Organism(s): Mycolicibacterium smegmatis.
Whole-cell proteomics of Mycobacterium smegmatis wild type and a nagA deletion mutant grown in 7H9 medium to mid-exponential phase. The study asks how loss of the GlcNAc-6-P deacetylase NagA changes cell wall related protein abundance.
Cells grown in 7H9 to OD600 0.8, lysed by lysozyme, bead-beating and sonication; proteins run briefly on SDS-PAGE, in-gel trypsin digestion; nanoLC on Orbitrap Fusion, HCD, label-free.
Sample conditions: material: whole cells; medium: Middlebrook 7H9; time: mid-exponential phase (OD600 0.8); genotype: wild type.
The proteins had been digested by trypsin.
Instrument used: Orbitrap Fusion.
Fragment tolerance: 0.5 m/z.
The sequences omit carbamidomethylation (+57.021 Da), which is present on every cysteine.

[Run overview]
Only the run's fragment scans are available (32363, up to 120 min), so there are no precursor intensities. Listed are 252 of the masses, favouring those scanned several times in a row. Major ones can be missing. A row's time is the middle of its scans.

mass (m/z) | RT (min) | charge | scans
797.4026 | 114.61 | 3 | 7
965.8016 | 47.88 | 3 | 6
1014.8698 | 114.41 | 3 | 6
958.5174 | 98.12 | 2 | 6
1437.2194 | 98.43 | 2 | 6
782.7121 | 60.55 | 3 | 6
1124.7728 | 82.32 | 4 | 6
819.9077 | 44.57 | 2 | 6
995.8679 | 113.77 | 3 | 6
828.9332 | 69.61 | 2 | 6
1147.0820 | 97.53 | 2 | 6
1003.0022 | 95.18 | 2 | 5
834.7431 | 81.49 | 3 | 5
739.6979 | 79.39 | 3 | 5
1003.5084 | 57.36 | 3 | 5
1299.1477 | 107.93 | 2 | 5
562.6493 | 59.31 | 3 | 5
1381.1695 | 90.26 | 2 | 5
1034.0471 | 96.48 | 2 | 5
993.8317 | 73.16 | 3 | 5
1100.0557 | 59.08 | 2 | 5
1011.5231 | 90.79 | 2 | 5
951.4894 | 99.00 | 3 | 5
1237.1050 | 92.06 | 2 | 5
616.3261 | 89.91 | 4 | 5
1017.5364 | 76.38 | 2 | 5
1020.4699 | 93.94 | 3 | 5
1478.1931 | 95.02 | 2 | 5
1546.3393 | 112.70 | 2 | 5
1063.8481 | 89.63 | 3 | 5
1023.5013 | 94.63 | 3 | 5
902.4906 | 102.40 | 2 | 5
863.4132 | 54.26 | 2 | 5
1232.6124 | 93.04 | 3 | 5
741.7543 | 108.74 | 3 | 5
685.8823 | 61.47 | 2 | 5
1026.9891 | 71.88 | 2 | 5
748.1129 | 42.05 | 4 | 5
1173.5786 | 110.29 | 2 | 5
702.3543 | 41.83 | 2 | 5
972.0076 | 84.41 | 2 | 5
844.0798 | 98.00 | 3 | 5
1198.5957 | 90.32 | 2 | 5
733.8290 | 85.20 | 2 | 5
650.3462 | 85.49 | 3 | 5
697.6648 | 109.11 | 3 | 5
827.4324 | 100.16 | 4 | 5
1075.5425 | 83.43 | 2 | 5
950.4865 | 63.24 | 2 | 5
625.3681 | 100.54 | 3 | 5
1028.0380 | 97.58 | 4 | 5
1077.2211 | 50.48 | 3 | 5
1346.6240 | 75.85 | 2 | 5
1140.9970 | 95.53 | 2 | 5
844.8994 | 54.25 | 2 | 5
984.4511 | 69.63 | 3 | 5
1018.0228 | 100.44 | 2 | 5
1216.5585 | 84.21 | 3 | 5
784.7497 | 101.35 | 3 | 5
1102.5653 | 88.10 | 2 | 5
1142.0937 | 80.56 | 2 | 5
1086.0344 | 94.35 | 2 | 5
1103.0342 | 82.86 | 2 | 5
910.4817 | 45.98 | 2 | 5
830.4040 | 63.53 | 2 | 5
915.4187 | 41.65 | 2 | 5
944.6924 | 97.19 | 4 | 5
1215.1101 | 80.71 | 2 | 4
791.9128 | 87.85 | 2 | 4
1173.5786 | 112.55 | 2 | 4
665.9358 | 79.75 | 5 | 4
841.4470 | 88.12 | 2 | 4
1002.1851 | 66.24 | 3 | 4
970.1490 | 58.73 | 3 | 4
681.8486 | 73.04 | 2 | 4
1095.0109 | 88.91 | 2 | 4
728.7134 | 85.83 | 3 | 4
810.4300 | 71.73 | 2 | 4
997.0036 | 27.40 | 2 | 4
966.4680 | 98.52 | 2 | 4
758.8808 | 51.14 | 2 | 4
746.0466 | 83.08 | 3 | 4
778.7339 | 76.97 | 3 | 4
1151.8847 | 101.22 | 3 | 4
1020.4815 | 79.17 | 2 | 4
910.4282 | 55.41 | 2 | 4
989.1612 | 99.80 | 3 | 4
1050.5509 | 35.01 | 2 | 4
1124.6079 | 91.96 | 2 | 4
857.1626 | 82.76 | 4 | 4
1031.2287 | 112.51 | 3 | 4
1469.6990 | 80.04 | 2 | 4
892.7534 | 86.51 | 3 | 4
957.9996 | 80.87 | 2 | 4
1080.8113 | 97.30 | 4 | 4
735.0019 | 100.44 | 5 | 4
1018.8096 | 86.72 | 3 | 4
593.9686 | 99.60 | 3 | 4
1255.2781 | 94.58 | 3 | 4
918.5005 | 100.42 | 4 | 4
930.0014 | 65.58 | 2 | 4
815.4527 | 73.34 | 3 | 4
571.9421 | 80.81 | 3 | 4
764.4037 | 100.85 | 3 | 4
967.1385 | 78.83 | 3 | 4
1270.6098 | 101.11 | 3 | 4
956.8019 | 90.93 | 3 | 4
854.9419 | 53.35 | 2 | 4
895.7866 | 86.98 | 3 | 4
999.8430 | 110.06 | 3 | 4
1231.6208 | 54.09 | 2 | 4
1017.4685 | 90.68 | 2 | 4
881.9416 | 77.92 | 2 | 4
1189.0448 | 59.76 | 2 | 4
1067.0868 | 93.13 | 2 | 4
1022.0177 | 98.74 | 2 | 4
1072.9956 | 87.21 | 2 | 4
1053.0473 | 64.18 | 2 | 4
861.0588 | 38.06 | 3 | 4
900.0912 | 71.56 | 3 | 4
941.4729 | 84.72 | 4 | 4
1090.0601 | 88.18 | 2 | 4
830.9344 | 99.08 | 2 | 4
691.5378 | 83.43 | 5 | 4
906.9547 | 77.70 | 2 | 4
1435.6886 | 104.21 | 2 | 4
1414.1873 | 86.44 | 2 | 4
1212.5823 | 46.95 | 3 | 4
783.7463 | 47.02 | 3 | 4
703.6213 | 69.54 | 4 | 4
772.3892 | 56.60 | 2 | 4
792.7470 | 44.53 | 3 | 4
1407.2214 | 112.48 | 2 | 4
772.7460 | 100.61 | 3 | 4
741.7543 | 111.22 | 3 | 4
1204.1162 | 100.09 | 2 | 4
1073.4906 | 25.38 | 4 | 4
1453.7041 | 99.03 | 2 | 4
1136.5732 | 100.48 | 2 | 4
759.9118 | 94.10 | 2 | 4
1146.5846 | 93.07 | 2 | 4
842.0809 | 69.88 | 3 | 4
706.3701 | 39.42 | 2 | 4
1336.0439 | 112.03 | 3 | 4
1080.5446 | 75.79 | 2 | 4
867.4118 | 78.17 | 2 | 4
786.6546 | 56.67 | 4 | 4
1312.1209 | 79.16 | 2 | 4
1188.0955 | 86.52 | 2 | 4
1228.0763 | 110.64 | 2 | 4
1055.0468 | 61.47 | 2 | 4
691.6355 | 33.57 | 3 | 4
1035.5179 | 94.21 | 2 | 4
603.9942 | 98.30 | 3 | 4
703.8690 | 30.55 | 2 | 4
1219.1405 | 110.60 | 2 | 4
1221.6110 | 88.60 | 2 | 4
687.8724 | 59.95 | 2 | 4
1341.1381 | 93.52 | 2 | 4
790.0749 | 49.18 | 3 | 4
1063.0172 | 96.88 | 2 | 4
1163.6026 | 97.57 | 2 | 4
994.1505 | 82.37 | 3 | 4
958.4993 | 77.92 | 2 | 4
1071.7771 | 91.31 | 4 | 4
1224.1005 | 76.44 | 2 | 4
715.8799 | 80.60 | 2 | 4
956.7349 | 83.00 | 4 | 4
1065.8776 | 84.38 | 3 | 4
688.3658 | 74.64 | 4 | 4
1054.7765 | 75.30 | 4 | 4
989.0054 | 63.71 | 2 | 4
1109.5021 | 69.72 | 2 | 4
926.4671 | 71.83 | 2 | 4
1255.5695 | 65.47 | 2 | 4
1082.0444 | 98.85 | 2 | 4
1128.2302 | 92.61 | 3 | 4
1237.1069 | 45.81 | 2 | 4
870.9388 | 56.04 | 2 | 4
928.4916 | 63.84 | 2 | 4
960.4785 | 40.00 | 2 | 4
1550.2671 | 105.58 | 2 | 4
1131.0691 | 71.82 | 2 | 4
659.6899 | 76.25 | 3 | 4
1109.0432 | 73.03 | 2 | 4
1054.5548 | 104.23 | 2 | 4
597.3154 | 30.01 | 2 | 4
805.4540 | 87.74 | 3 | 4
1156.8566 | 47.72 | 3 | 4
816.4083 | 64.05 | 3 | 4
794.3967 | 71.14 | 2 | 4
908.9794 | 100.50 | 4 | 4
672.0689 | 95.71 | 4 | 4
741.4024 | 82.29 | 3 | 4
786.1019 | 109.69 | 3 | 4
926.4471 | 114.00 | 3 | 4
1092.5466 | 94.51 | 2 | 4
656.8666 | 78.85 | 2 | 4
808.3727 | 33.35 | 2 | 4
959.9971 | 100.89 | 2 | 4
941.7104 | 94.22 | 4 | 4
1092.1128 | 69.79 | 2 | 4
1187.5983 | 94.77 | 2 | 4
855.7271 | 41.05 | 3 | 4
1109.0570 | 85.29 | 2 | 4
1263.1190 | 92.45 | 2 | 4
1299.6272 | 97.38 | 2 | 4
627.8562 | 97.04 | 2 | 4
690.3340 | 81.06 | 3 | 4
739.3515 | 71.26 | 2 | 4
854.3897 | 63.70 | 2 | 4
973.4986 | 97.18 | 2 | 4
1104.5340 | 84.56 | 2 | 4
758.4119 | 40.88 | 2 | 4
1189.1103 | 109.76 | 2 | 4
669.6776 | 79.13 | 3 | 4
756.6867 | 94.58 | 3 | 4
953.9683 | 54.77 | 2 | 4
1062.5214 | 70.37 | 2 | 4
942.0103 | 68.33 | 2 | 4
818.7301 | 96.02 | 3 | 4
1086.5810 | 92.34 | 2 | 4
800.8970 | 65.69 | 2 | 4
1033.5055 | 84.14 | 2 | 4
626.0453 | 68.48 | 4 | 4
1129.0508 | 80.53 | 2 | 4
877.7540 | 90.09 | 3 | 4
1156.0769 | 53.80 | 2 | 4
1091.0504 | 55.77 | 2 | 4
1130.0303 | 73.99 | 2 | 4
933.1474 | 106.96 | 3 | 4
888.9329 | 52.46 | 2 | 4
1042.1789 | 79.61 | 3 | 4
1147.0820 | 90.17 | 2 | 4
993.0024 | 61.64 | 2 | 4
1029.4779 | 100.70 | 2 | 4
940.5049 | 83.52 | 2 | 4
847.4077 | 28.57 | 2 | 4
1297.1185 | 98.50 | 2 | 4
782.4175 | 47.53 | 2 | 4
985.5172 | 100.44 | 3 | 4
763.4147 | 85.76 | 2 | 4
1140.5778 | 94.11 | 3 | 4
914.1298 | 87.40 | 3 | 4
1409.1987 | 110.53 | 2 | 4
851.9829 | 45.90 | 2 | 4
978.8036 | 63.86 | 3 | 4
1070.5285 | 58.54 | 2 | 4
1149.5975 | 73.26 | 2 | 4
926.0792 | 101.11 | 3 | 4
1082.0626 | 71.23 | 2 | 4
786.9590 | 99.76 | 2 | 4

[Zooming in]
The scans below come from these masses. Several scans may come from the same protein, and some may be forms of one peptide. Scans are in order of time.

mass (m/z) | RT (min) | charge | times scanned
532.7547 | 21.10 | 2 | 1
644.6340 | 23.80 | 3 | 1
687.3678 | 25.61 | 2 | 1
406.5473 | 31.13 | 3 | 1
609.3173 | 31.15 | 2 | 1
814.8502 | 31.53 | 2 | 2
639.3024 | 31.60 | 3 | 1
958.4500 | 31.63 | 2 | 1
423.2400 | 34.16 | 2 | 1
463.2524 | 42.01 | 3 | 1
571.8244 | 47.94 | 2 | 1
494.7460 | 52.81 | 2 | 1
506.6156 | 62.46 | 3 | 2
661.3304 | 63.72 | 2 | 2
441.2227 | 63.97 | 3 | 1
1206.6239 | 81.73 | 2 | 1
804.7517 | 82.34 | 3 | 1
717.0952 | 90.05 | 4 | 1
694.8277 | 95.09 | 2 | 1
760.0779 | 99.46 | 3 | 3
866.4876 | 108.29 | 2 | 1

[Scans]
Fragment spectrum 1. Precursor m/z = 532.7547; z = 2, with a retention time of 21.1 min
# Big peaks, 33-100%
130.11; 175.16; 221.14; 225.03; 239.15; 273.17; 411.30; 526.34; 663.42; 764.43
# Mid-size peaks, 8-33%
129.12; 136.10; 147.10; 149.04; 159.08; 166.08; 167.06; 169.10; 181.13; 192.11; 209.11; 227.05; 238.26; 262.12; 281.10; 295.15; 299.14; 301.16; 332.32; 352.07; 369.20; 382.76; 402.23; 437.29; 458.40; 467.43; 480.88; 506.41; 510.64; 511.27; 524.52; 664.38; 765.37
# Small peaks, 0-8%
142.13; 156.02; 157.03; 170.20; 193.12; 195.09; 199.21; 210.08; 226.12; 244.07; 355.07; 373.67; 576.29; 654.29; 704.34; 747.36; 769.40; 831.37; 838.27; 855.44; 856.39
Likeliest peptide: NWTHDVHR (0.99)
From: tRNA (guanine-N(1)-)-methyltransferase (trmD, A0QV40)
Peak assignments: 159.08 imm. W; 175.16 y(1); 273.17 a(2); 295.15 y(2)-17; 301.16 b(2); 332.32 y(5)(2+); 382.76 y(6)(2+); 402.23 b(3); 411.30 y(3); 511.27 a(4); 526.34 y(4); 654.29 b(5); 663.42 y(5); 664.38 y(5) isotope; 747.36 y(6)-17; 764.43 y(6); 765.37 y(6) isotope

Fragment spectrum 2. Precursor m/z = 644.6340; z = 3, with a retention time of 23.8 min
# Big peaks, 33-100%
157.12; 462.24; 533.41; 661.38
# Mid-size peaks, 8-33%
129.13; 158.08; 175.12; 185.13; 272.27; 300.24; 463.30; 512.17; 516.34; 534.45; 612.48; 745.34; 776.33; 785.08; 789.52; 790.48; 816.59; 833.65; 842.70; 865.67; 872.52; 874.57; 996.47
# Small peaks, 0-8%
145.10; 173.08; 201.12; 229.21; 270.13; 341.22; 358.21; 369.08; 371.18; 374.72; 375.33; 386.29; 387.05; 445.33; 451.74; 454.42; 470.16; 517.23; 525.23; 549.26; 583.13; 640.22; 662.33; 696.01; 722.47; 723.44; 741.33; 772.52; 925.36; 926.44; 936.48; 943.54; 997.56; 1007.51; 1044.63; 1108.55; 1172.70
Likeliest peptide: ALDSGDHQTAM[Oxidation]QQASSIR (0.99)
From: Cysteine--tRNA ligase (cysS, A0R558)
Peak assignments: 157.12 a(2) or y(1)-18; 175.12 y(1); 185.13 b(2); 272.27 a(3); 300.24 b(3); 358.21 y(3)-17; 375.33 y(3); 445.33 y(4)-17; 462.24 y(4); 516.34 y(5)-17; 533.41 y(5); 534.45 y(5) isotope; 661.38 y(6); 662.33 y(6) isotope; 745.34 y(13)(2+); 789.52 y(7); 790.48 y(7) isotope; 874.57 y(16)(2+); 925.36 b(9); 926.44 b(9) isotope; 936.48 y(8); 996.47 b(10); 997.56 b(10) isotope; 1007.51 y(9); 1108.55 y(10)

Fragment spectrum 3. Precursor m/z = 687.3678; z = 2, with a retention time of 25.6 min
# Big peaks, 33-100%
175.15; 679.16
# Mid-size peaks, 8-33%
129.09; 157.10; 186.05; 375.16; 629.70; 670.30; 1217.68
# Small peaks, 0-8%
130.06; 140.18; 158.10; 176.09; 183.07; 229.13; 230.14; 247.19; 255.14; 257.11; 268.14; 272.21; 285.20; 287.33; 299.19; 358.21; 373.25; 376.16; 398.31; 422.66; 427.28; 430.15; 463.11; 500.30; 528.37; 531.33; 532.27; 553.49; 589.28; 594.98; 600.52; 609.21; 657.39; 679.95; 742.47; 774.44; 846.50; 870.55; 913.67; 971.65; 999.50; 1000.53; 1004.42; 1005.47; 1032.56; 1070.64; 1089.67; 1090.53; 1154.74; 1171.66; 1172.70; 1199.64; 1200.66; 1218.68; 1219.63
Likeliest peptide: RKGWTLQEAER (0.99)
From: Methionine synthase (metH, A0QZX6)
Peak assignments: 129.09 a(1); 157.10 y(1)-18; 175.15 y(1); 257.11 a(2); 268.14 b(2)-17; 285.20 b(2); 358.21 y(3)-17; 375.16 y(3); 376.16 y(3) isotope; 528.37 b(4); 629.70 b(5); 742.47 b(6); 846.50 y(7); 870.55 b(7); 999.50 b(8); 1000.53 b(8) isotope; 1032.56 y(8); 1070.64 b(9); 1089.67 y(9); 1090.53 y(9) isotope; 1171.66 a(10); 1217.68 y(10); 1218.68 y(10) isotope

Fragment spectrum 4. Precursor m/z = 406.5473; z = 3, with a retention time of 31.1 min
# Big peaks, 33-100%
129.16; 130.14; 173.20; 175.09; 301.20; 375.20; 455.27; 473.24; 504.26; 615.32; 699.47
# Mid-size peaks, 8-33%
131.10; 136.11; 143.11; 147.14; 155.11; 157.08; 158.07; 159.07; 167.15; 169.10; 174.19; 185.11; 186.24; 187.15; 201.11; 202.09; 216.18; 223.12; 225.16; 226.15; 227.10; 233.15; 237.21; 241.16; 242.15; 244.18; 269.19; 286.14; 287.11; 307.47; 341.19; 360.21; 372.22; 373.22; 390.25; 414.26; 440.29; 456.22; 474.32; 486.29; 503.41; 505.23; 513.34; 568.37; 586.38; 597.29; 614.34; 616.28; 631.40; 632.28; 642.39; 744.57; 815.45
Relative to scan 3, this peptide measures about 156.10 Da lighter. Recurring here: scan 3's y(1) and y(3). Moved by the same mass: that scan's b(4) to 372.22 (b(3) here), b(5) to 473.24 (b(4) here), b(6) to 586.38 (b(5) here).
Likeliest peptide: KGWTLQEAER (0.99)
From: Methionine synthase (metH, A0QZX6)
Peak assignments: 157.08 y(1)-18; 158.07 y(1)-17 or a(2); 159.07 imm. W; 169.10 b(2)-17; 175.09 y(1); 237.21 b(4)(2+); 286.14 y(2)-18; 372.22 b(3); 375.20 y(3); 455.27 b(4)-18; 473.24 b(4); 474.32 b(4) isotope; 504.26 y(4); 505.23 y(4) isotope; 568.37 b(5)-18; 586.38 b(5); 632.28 y(5)

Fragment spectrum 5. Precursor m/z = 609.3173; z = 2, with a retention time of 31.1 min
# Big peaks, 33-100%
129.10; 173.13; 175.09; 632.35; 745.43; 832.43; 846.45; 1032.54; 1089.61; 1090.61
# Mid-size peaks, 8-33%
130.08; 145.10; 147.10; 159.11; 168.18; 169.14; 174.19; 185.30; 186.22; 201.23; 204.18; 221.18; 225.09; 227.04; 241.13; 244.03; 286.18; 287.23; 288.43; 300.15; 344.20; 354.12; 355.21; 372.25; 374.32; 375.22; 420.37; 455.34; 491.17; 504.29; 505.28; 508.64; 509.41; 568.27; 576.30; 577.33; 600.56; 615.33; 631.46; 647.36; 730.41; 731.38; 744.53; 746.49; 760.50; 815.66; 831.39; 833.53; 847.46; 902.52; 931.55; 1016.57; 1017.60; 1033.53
The same neutral mass as scan 4, in a different charge state and at about the same time. The peaks in common include scan 4's b(3), y(1), y(3), y(4) and y(5).
Likeliest peptide: KGWTLQEAER (0.99)
From: Methionine synthase (metH, A0QZX6)
Peak assignments: 159.11 imm. W; 168.18 b(2)-18; 169.14 b(2)-17; 175.09 y(1); 186.22 b(2); 286.18 y(2)-18; 344.20 a(3); 355.21 b(3)-17; 372.25 b(3); 375.22 y(3); 455.34 b(4)-18; 504.29 y(4); 505.28 y(4) isotope; 568.27 b(5)-18; 600.56 precursor-18(2+); 615.33 y(5)-17; 632.35 y(5); 745.43 y(6); 746.49 y(6) isotope; 846.45 y(7); 847.46 y(7) isotope; 1032.54 y(8); 1033.53 y(8) isotope; 1089.61 y(9); 1090.61 y(9) isotope

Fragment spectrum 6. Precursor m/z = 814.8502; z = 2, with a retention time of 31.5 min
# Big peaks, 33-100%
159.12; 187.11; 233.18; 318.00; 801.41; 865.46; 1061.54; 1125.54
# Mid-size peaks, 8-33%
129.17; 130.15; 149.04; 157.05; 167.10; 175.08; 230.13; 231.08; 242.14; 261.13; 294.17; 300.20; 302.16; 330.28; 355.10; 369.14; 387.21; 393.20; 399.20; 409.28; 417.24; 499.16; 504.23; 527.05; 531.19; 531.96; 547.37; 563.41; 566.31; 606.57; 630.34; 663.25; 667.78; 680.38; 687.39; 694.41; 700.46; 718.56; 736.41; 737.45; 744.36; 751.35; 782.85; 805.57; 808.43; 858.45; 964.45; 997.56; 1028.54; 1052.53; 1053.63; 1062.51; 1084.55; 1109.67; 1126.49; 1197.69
Likeliest peptide: SVDDSPYGGGPGM[Oxidation]VM[Oxidation]K (0.99)
From: tRNA (guanine-N(1)-)-methyltransferase (trmD, A0QV40)
Peak assignments: 129.17 y(1)-18; 159.12 a(2); 187.11 b(2); 294.17 y(2); 302.16 b(3); 393.20 y(3); 399.20 b(4)-18; 417.24 b(4); 504.23 b(5); 563.41 y(11)(2+); 694.41 y(6); 736.41 a(7); 751.35 y(7); 808.43 y(8); 865.46 y(9); 1028.54 y(10); 1125.54 y(11); 1126.49 y(11) isotope

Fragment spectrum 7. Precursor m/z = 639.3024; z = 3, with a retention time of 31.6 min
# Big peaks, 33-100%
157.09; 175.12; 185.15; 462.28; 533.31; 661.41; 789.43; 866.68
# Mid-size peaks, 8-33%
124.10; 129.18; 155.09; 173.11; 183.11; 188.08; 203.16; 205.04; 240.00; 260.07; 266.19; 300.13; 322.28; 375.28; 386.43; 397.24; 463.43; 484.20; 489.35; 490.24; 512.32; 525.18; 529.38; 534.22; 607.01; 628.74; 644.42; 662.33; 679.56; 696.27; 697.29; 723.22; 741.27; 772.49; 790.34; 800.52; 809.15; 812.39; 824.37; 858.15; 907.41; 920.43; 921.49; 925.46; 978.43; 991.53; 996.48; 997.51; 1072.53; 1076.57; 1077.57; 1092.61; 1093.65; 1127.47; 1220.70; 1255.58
Relative to scan 2, this peptide measures about 15.99 Da lighter. Recurring here: scan 2's b(9), b(10), y(1), y(3), y(4), y(5), y(6) and y(7). Shifted by that mass, divided by the ion's charge: that scan's y(8) to 920.43, y(9) to 991.53, y(10) to 1092.61, y(16)(2+) to 866.68.
Likeliest peptide: ALDSGDHQTAMQQASSIR (0.99)
From: Cysteine--tRNA ligase (cysS, A0R558)
Peak assignments: 157.09 y(1)-18 or a(2); 175.12 y(1); 185.15 b(2); 300.13 b(3); 375.28 y(3); 462.28 y(4); 533.31 y(5); 534.22 y(5) isotope; 628.74 b(12)(2+); 661.41 y(6); 662.33 y(6) isotope; 679.56 y(12)(2+); 696.27 b(7); 789.43 y(7); 790.34 y(7) isotope; 809.15 y(15)(2+); 824.37 b(8); 866.68 y(16)(2+); 907.41 b(9)-18; 920.43 y(8); 921.49 y(8) isotope; 925.46 b(9); 978.43 b(10)-18; 991.53 y(9); 996.48 b(10); 997.51 b(10) isotope; 1092.61 y(10); 1093.65 y(10) isotope; 1127.47 b(11); 1220.70 y(11); 1255.58 b(12)

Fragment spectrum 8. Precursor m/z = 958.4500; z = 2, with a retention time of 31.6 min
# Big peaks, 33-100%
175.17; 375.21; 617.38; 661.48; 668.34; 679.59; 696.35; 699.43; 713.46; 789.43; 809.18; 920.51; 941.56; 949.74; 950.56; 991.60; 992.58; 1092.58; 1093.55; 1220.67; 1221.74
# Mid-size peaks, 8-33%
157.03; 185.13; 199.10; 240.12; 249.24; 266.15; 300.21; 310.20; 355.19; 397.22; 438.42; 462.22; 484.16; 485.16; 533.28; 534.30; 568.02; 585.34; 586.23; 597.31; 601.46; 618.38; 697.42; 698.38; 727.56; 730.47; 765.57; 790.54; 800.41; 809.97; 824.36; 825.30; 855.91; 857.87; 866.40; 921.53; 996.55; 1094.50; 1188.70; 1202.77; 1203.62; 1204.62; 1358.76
Same neutral mass as scan 7, in a different charge state and at about the same time. Recurring here: that scan's y(7), y(8), y(9), y(10), y(11), y(12)(2+), y(15)(2+) and y(16)(2+).
Likeliest peptide: ALDSGDHQTAMQQASSIR (0.99)
From: Cysteine--tRNA ligase (cysS, A0R558)
Peak assignments: 157.03 a(2) or y(1)-18; 175.17 y(1); 185.13 b(2); 300.21 b(3); 375.21 y(3); 462.22 y(4); 533.28 y(5); 661.48 y(6); 668.34 a(7); 679.59 y(12)(2+); 696.35 b(7); 765.57 y(14)(2+); 789.43 y(7); 790.54 y(7) isotope; 809.18 y(15)(2+); 824.36 b(8); 825.30 b(8) isotope; 866.40 y(16)(2+); 920.51 y(8); 921.53 y(8) isotope; 949.74 precursor-18(2+); 991.60 y(9); 992.58 y(9) isotope; 996.55 b(10); 1092.58 y(10); 1093.55 y(10) isotope; 1203.62 y(11)-17; 1220.67 y(11)

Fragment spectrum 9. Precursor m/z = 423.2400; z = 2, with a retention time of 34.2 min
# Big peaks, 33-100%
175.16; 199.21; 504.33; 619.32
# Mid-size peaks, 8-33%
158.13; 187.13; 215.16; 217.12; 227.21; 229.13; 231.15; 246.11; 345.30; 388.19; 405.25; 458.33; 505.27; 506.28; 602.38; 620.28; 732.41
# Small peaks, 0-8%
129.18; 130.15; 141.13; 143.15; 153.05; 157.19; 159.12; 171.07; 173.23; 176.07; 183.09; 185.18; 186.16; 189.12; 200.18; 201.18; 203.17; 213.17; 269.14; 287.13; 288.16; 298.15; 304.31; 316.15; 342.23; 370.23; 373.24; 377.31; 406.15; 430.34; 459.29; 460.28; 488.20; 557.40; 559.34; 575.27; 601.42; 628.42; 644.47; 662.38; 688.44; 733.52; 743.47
Likeliest peptide: LLDVTER (0.99)
From: Methionine synthase (metH, A0QZX6)
Peak assignments: 157.19 y(1)-18; 158.13 y(1)-17; 175.16 y(1); 199.21 a(2); 227.21 b(2); 287.13 y(2)-17; 304.31 y(2); 342.23 b(3); 388.19 y(3)-17; 405.25 y(3); 406.15 y(3) isotope; 504.33 y(4); 505.27 y(4) isotope; 601.42 y(5)-18; 602.38 y(5)-17; 619.32 y(5); 620.28 y(5) isotope; 732.41 y(6); 733.52 y(6) isotope

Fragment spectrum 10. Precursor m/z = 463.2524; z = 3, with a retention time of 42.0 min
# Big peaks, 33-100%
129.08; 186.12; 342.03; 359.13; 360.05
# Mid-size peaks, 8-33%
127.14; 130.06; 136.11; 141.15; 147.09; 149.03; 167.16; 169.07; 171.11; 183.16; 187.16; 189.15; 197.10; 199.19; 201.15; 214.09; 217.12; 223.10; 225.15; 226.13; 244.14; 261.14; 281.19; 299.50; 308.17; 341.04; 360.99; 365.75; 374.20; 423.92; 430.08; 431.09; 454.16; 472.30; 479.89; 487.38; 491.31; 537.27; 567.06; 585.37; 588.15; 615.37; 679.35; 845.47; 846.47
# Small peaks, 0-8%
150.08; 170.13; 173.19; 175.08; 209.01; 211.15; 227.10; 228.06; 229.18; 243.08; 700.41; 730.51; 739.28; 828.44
Likeliest peptide: NVTDIDDKILNK (0.99)
From: Cysteine--tRNA ligase (cysS, A0R558)
Peak assignments: 129.08 y(1)-18; 147.09 y(1); 186.12 a(2); 197.10 b(2)-17; 214.09 b(2); 243.08 y(2)-18; 261.14 y(2); 308.17 y(5)(2+); 365.75 y(6)(2+); 374.20 y(3); 430.08 b(4); 479.89 y(8)(2+); 487.38 y(4); 537.27 y(9)(2+); 615.37 y(5); 730.51 y(6); 828.44 y(7)-17; 845.47 y(7); 846.47 y(7) isotope

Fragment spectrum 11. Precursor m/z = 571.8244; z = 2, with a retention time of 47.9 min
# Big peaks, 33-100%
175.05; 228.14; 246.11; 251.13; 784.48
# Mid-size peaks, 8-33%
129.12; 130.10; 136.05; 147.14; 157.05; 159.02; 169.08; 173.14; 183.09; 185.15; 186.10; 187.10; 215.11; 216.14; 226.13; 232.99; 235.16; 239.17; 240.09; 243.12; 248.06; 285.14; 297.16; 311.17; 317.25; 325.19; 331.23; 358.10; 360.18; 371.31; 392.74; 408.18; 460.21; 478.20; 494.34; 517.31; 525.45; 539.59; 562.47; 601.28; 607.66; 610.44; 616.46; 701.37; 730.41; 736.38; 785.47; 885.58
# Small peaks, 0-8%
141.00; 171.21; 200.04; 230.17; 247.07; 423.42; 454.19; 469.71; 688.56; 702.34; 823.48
Likeliest peptide: SSALPAGVEALK (0.99)
From: 'Cold-shock' DNA-binding domain protein (MSMEG_5696, A0R441)
Peak assignments: 129.12 y(1)-18; 147.14 y(1); 157.05 b(2)-18; 175.05 b(2); 228.14 b(3)-18; 243.12 y(2)-17; 246.11 b(3); 331.23 y(3); 392.74 y(8)(2+); 460.21 y(4); 616.46 y(6); 784.48 y(8); 785.47 y(8) isotope

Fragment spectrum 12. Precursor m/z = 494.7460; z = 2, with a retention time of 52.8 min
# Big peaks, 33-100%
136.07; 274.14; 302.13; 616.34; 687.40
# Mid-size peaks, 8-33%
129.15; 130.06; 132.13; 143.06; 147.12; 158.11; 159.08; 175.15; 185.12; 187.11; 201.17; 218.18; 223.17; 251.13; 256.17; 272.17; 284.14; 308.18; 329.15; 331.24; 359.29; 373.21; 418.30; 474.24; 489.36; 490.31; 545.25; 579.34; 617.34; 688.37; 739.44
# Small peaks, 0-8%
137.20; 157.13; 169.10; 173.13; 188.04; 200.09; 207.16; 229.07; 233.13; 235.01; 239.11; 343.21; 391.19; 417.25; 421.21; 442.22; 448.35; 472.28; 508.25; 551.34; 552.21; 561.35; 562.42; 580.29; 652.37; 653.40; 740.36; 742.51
Likeliest peptide: DWAAADAIR (0.99)
From: Cysteine--tRNA ligase (cysS, A0R558)
Peak assignments: 157.13 y(1)-18; 158.11 y(1)-17; 159.08 imm. W; 175.15 y(1); 274.14 a(2); 284.14 b(2)-18; 302.13 b(2); 359.29 y(3); 373.21 b(3); 474.24 y(4); 545.25 y(5); 616.34 y(6); 617.34 y(6) isotope; 687.40 y(7); 688.37 y(7) isotope

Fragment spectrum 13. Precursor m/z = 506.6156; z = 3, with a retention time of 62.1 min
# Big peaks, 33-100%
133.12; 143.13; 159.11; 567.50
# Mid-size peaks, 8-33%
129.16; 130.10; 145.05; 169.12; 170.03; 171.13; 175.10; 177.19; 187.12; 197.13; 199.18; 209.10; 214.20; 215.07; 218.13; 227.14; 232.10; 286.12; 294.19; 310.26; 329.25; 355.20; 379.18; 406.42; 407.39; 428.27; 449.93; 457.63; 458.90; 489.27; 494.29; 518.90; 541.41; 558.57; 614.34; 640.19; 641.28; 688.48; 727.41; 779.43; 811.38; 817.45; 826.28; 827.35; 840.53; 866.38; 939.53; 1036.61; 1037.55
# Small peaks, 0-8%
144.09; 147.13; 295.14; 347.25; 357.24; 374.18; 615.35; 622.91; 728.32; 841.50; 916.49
Likeliest peptide: GLDVPPVLLSGDHAK (0.99)
From: tRNA (guanine-N(1)-)-methyltransferase (trmD, A0QV40)
Peak assignments: 129.16 y(1)-18; 130.10 y(1)-17; 143.13 a(2); 147.13 y(1); 171.13 b(2); 218.13 y(2); 286.12 b(3); 355.20 y(3); 357.24 a(4); 518.90 y(10)(2+); 567.50 y(11)(2+); 614.34 y(6); 615.35 y(6) isotope; 727.41 y(7); 728.32 y(7) isotope; 840.53 y(8); 841.50 y(8) isotope; 939.53 y(9); 1036.61 y(10); 1037.55 y(10) isotope

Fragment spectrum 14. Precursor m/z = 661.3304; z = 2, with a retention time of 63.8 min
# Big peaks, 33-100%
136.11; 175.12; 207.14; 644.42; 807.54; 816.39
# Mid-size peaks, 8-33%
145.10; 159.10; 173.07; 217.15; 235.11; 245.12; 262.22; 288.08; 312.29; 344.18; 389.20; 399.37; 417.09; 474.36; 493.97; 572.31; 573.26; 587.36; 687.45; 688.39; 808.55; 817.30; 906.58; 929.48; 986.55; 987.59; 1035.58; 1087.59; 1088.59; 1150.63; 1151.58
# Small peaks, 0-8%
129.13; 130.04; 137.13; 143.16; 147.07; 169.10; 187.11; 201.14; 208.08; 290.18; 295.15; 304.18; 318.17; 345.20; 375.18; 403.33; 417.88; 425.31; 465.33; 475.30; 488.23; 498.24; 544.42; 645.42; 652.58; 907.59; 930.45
Likeliest peptide: AYTGIEDFLHR (0.99)
From: Cysteine--tRNA ligase (cysS, A0R558)
Peak assignments: 136.11 imm. Y; 175.12 y(1); 207.14 a(2); 217.15 b(2)-18; 235.11 b(2); 295.15 y(2)-17; 312.29 y(2); 318.17 b(3)-18; 344.18 y(5)(2+); 375.18 b(4)-18; 425.31 y(3); 465.33 y(7)(2+); 488.23 b(5)-18; 493.97 y(8)(2+); 544.42 y(9)(2+); 572.31 y(4); 573.26 y(4) isotope; 652.58 precursor-18(2+); 687.45 y(5); 816.39 y(6); 817.30 y(6) isotope; 929.48 y(7); 930.45 y(7) isotope; 986.55 y(8); 987.59 y(8) isotope; 1087.59 y(9); 1088.59 y(9) isotope

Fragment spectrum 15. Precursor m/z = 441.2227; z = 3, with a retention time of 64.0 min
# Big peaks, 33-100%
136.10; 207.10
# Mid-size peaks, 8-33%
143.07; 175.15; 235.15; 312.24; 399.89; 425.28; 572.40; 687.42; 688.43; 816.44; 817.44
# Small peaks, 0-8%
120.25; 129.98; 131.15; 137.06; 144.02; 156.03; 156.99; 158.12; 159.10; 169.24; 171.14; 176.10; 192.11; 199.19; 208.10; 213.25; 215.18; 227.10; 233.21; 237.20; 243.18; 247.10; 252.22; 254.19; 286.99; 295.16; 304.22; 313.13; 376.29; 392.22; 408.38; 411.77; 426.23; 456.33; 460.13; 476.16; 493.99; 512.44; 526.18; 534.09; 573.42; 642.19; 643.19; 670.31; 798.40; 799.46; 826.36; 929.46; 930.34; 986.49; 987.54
Same neutral mass as scan 14, in a different charge state and at about the same time. Recurring here: scan 14's y(2), y(3), y(4), y(5), y(6), y(7), y(8) and y(8)(2+).
Likeliest peptide: AYTGIEDFLHR (0.99)
From: Cysteine--tRNA ligase (cysS, A0R558)
Peak assignments: 120.25 imm. F; 136.10 imm. Y; 158.12 y(1)-17; 175.15 y(1); 207.10 a(2); 235.15 b(2); 295.16 y(2)-17; 312.24 y(2); 399.89 y(6)-18(2+); 425.28 y(3); 426.23 y(3) isotope; 493.99 y(8)(2+); 572.40 y(4); 573.42 y(4) isotope; 687.42 y(5); 688.43 y(5) isotope; 798.40 y(6)-18; 799.46 y(6)-18 isotope; 816.44 y(6); 817.44 y(6) isotope; 929.46 y(7); 930.34 y(7) isotope; 986.49 y(8); 987.54 y(8) isotope

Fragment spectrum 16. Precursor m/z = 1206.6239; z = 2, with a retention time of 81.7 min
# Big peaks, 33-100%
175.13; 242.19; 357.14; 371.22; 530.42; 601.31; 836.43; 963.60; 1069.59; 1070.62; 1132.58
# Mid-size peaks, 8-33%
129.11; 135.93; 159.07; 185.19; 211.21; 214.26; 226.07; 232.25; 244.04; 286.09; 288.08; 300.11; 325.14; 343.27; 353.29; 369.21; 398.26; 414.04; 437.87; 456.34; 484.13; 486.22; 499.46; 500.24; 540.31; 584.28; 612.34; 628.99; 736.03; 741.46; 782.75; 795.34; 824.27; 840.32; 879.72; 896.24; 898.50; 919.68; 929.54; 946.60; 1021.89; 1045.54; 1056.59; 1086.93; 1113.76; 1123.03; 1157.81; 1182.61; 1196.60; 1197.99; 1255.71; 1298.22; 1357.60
Likeliest peptide: LKEAGIEVTDTADGPQWALIER (0.99)
From: Cysteine--tRNA ligase (cysS, A0R558)
Peak assignments: 159.07 imm. W; 175.13 y(1); 214.26 a(2); 242.19 b(2); 343.27 a(3); 353.29 b(3)-18; 371.22 b(3); 530.42 y(4); 601.31 y(5); 612.34 b(6); 741.46 b(7); 836.43 y(15)(2+); 898.50 y(7)-17; 1056.59 b(10); 1069.59 y(9); 1070.62 y(9) isotope; 1255.71 y(11)

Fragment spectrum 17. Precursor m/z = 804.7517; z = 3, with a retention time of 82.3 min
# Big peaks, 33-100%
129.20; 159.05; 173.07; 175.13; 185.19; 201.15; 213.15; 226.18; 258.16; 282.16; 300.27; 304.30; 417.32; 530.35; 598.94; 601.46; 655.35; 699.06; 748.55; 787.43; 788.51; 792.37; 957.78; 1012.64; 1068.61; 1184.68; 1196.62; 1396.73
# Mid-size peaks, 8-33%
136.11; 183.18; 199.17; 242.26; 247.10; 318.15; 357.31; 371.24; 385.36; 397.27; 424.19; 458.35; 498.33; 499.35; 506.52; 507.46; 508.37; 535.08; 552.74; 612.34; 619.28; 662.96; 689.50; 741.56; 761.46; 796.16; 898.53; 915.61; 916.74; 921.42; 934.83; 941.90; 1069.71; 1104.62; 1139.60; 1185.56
The same neutral mass as scan 16, at another charge. The peaks in common include scan 16's b(2), b(3), b(6), b(7), y(1), y(4) and y(5).
Likeliest peptide: LKEAGIEVTDTADGPQWALIER (0.99)
From: Cysteine--tRNA ligase (cysS, A0R558)
Peak assignments: 159.05 imm. W; 175.13 y(1); 242.26 b(2); 304.30 y(2); 371.24 b(3); 417.32 y(3); 424.19 b(4)-18; 458.35 y(7)(2+); 530.35 y(4); 601.46 y(5); 612.34 b(6); 741.56 b(7); 787.43 y(6); 788.51 y(6) isotope; 898.53 y(7)-17; 915.61 y(7); 941.90 b(18)(2+); 957.78 y(17)(2+); 1012.64 y(8); 1139.60 b(11)-18; 1184.68 y(10); 1185.56 y(10) isotope

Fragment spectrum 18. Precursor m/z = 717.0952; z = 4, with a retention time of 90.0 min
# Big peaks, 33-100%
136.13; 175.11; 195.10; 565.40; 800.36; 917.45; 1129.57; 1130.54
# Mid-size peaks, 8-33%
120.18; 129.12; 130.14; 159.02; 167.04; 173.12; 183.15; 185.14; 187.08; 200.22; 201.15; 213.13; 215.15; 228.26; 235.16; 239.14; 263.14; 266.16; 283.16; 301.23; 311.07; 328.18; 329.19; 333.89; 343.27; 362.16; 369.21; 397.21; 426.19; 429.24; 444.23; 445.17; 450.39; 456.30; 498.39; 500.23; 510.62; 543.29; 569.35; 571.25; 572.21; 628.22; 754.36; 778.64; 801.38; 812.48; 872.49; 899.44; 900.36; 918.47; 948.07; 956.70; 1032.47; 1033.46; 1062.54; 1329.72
Likeliest peptide: GHAYAAGGDVYFDVLSLPDYGQLSGHR (0.99)
From: Cysteine--tRNA ligase (cysS, A0R558)
Peak assignments: 120.18 imm. F; 136.13 imm. Y; 167.04 a(2); 175.11 y(1); 185.14 y(3)(2+); 195.10 b(2); 215.15 b(4)(2+); 266.16 b(3); 343.27 b(8)(2+); 369.21 y(3); 429.24 b(4); 450.39 b(10)(2+); 456.30 y(4); 500.23 b(5); 543.29 a(6); 565.40 y(10)(2+); 569.35 y(5); 571.25 b(6); 628.22 b(7); 754.36 y(7); 800.36 b(9); 801.38 b(9) isotope; 812.48 b(16)(2+); 899.44 b(10); 900.36 b(10) isotope; 917.45 y(8); 918.47 y(8) isotope; 1032.47 y(9); 1062.54 b(11); 1129.57 y(10); 1130.54 y(10) isotope; 1329.72 y(12)

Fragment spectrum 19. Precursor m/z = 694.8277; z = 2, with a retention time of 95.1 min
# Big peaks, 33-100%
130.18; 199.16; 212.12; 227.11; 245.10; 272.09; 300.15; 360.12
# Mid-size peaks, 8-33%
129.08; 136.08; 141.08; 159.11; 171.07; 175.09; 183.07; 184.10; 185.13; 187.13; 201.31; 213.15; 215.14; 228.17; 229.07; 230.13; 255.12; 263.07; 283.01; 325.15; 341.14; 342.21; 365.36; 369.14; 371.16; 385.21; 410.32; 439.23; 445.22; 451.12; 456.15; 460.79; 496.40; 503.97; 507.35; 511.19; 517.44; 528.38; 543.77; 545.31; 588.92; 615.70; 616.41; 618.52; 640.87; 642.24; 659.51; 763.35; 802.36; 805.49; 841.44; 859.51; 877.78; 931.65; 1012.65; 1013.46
Likeliest peptide: WLAPNLGYNPED (0.90)
From: Methionine synthase (metH, A0QZX6)
Peak assignments: 136.08 imm. Y; 245.10 y(2)-18; 263.07 y(2); 272.09 a(2); 300.15 b(2); 360.12 y(3); 371.16 b(3); 456.15 y(4)-18

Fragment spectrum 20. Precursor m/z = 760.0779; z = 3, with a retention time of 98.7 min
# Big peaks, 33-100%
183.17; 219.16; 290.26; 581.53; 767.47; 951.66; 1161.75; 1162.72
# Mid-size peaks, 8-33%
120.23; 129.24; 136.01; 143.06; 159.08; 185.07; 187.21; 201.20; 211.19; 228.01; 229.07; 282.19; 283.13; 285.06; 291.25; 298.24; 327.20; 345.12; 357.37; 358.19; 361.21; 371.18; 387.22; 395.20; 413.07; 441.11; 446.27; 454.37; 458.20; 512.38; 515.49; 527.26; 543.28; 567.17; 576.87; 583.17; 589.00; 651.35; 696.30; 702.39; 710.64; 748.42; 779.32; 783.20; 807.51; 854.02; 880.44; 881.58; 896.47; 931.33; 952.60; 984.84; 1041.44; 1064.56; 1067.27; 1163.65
Likeliest peptide: FAAALNDDLSVPIALAEIHAAR (0.99)
From: Cysteine--tRNA ligase (cysS, A0R558)
Peak assignments: 201.20 b(2)-18; 219.16 b(2); 290.26 b(3); 361.21 b(4); 454.37 y(4); 581.53 y(11)(2+); 696.30 y(6); 767.47 y(7); 783.20 b(16)-18(2+); 880.44 y(8); 931.33 b(9); 951.66 y(9); 952.60 y(9) isotope; 1064.56 y(10); 1161.75 y(11)

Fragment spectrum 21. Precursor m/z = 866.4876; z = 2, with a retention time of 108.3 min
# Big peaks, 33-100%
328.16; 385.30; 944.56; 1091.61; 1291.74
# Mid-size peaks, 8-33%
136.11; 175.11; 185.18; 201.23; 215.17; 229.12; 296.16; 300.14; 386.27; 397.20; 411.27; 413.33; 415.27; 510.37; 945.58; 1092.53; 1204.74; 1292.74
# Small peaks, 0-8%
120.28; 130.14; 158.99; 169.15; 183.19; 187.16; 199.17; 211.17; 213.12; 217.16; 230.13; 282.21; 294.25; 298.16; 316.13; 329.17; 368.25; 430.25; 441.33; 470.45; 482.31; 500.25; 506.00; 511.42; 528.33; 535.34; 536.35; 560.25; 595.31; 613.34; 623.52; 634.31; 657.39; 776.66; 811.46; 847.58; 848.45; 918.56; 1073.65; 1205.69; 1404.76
Likeliest peptide: IDVISIFPAYLDPIR (0.99)
From: tRNA (guanine-N(1)-)-methyltransferase (trmD, A0QV40)
Peak assignments: 136.11 imm. Y; 175.11 y(1); 201.23 a(2); 211.17 b(2)-18; 229.12 b(2); 300.14 a(3); 328.16 b(3); 368.25 y(3)-17; 385.30 y(3); 386.27 y(3) isotope; 413.33 a(4); 415.27 y(7)-18(2+); 441.33 b(4); 482.31 y(4)-18; 510.37 b(5)-18; 511.42 b(5)-18 isotope; 528.33 b(5); 595.31 y(5)-18; 623.52 b(6)-18; 847.58 y(7); 848.45 y(7) isotope; 944.56 y(8); 945.58 y(8) isotope; 1073.65 y(9)-18; 1091.61 y(9); 1092.53 y(9) isotope; 1204.74 y(10); 1205.69 y(10) isotope; 1291.74 y(11); 1292.74 y(11) isotope; 1404.76 y(12)

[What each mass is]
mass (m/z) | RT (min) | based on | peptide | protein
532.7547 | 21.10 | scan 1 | NWTHDVHR | trmD
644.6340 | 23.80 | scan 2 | ALDSGDHQTAM[Oxidation]QQASSIR | cysS
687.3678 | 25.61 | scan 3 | RKGWTLQEAER | metH
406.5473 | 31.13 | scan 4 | KGWTLQEAER | metH
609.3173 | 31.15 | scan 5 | KGWTLQEAER | metH
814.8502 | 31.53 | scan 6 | SVDDSPYGGGPGM[Oxidation]VM[Oxidation]K | trmD
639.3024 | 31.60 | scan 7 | ALDSGDHQTAMQQASSIR | cysS
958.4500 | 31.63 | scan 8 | ALDSGDHQTAMQQASSIR | cysS
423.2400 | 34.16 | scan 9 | LLDVTER | metH
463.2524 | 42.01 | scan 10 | NVTDIDDKILNK | cysS
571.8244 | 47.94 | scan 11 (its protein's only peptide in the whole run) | SSALPAGVEALK | 'Cold-shock' DNA-binding domain protein (A0R441) (rests on one peptide)
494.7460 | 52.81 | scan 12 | DWAAADAIR | cysS
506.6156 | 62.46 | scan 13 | GLDVPPVLLSGDHAK | trmD
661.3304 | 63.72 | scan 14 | AYTGIEDFLHR | cysS
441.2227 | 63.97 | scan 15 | AYTGIEDFLHR | cysS
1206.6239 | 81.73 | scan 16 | LKEAGIEVTDTADGPQWALIER | cysS
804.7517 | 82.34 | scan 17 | LKEAGIEVTDTADGPQWALIER | cysS
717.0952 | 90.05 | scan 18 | GHAYAAGGDVYFDVLSLPDYGQLSGHR | cysS
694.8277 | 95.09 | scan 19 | WLAPNLGYNPED | metH
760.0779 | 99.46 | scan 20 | FAAALNDDLSVPIALAEIHAAR | cysS
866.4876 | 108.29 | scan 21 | IDVISIFPAYLDPIR | trmD

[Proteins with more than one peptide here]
- Scans 1, 6, 13 and 21: 4 peptides of tRNA (guanine-N(1)-)-methyltransferase (trmD, A0QV40). These scans cover residues 3-17, 39-62 and 189-203 of its 225 residues.
- Scans 2, 7, 8, 10, 12, 14, 15, 16, 17, 18 and 20: 7 peptides of Cysteine--tRNA ligase (cysS, A0R558). These scans cover residues 80-91, 146-172, 325-335, 352-373, 379-396, 443-451 and 454-475 of its 477 residues.
- Scans 3, 4, 5, 9 and 19: 4 peptides of Methionine synthase (metH, A0QZX6). These scans cover residues 1172-1178 and 1224-1246 of its 1246 residues.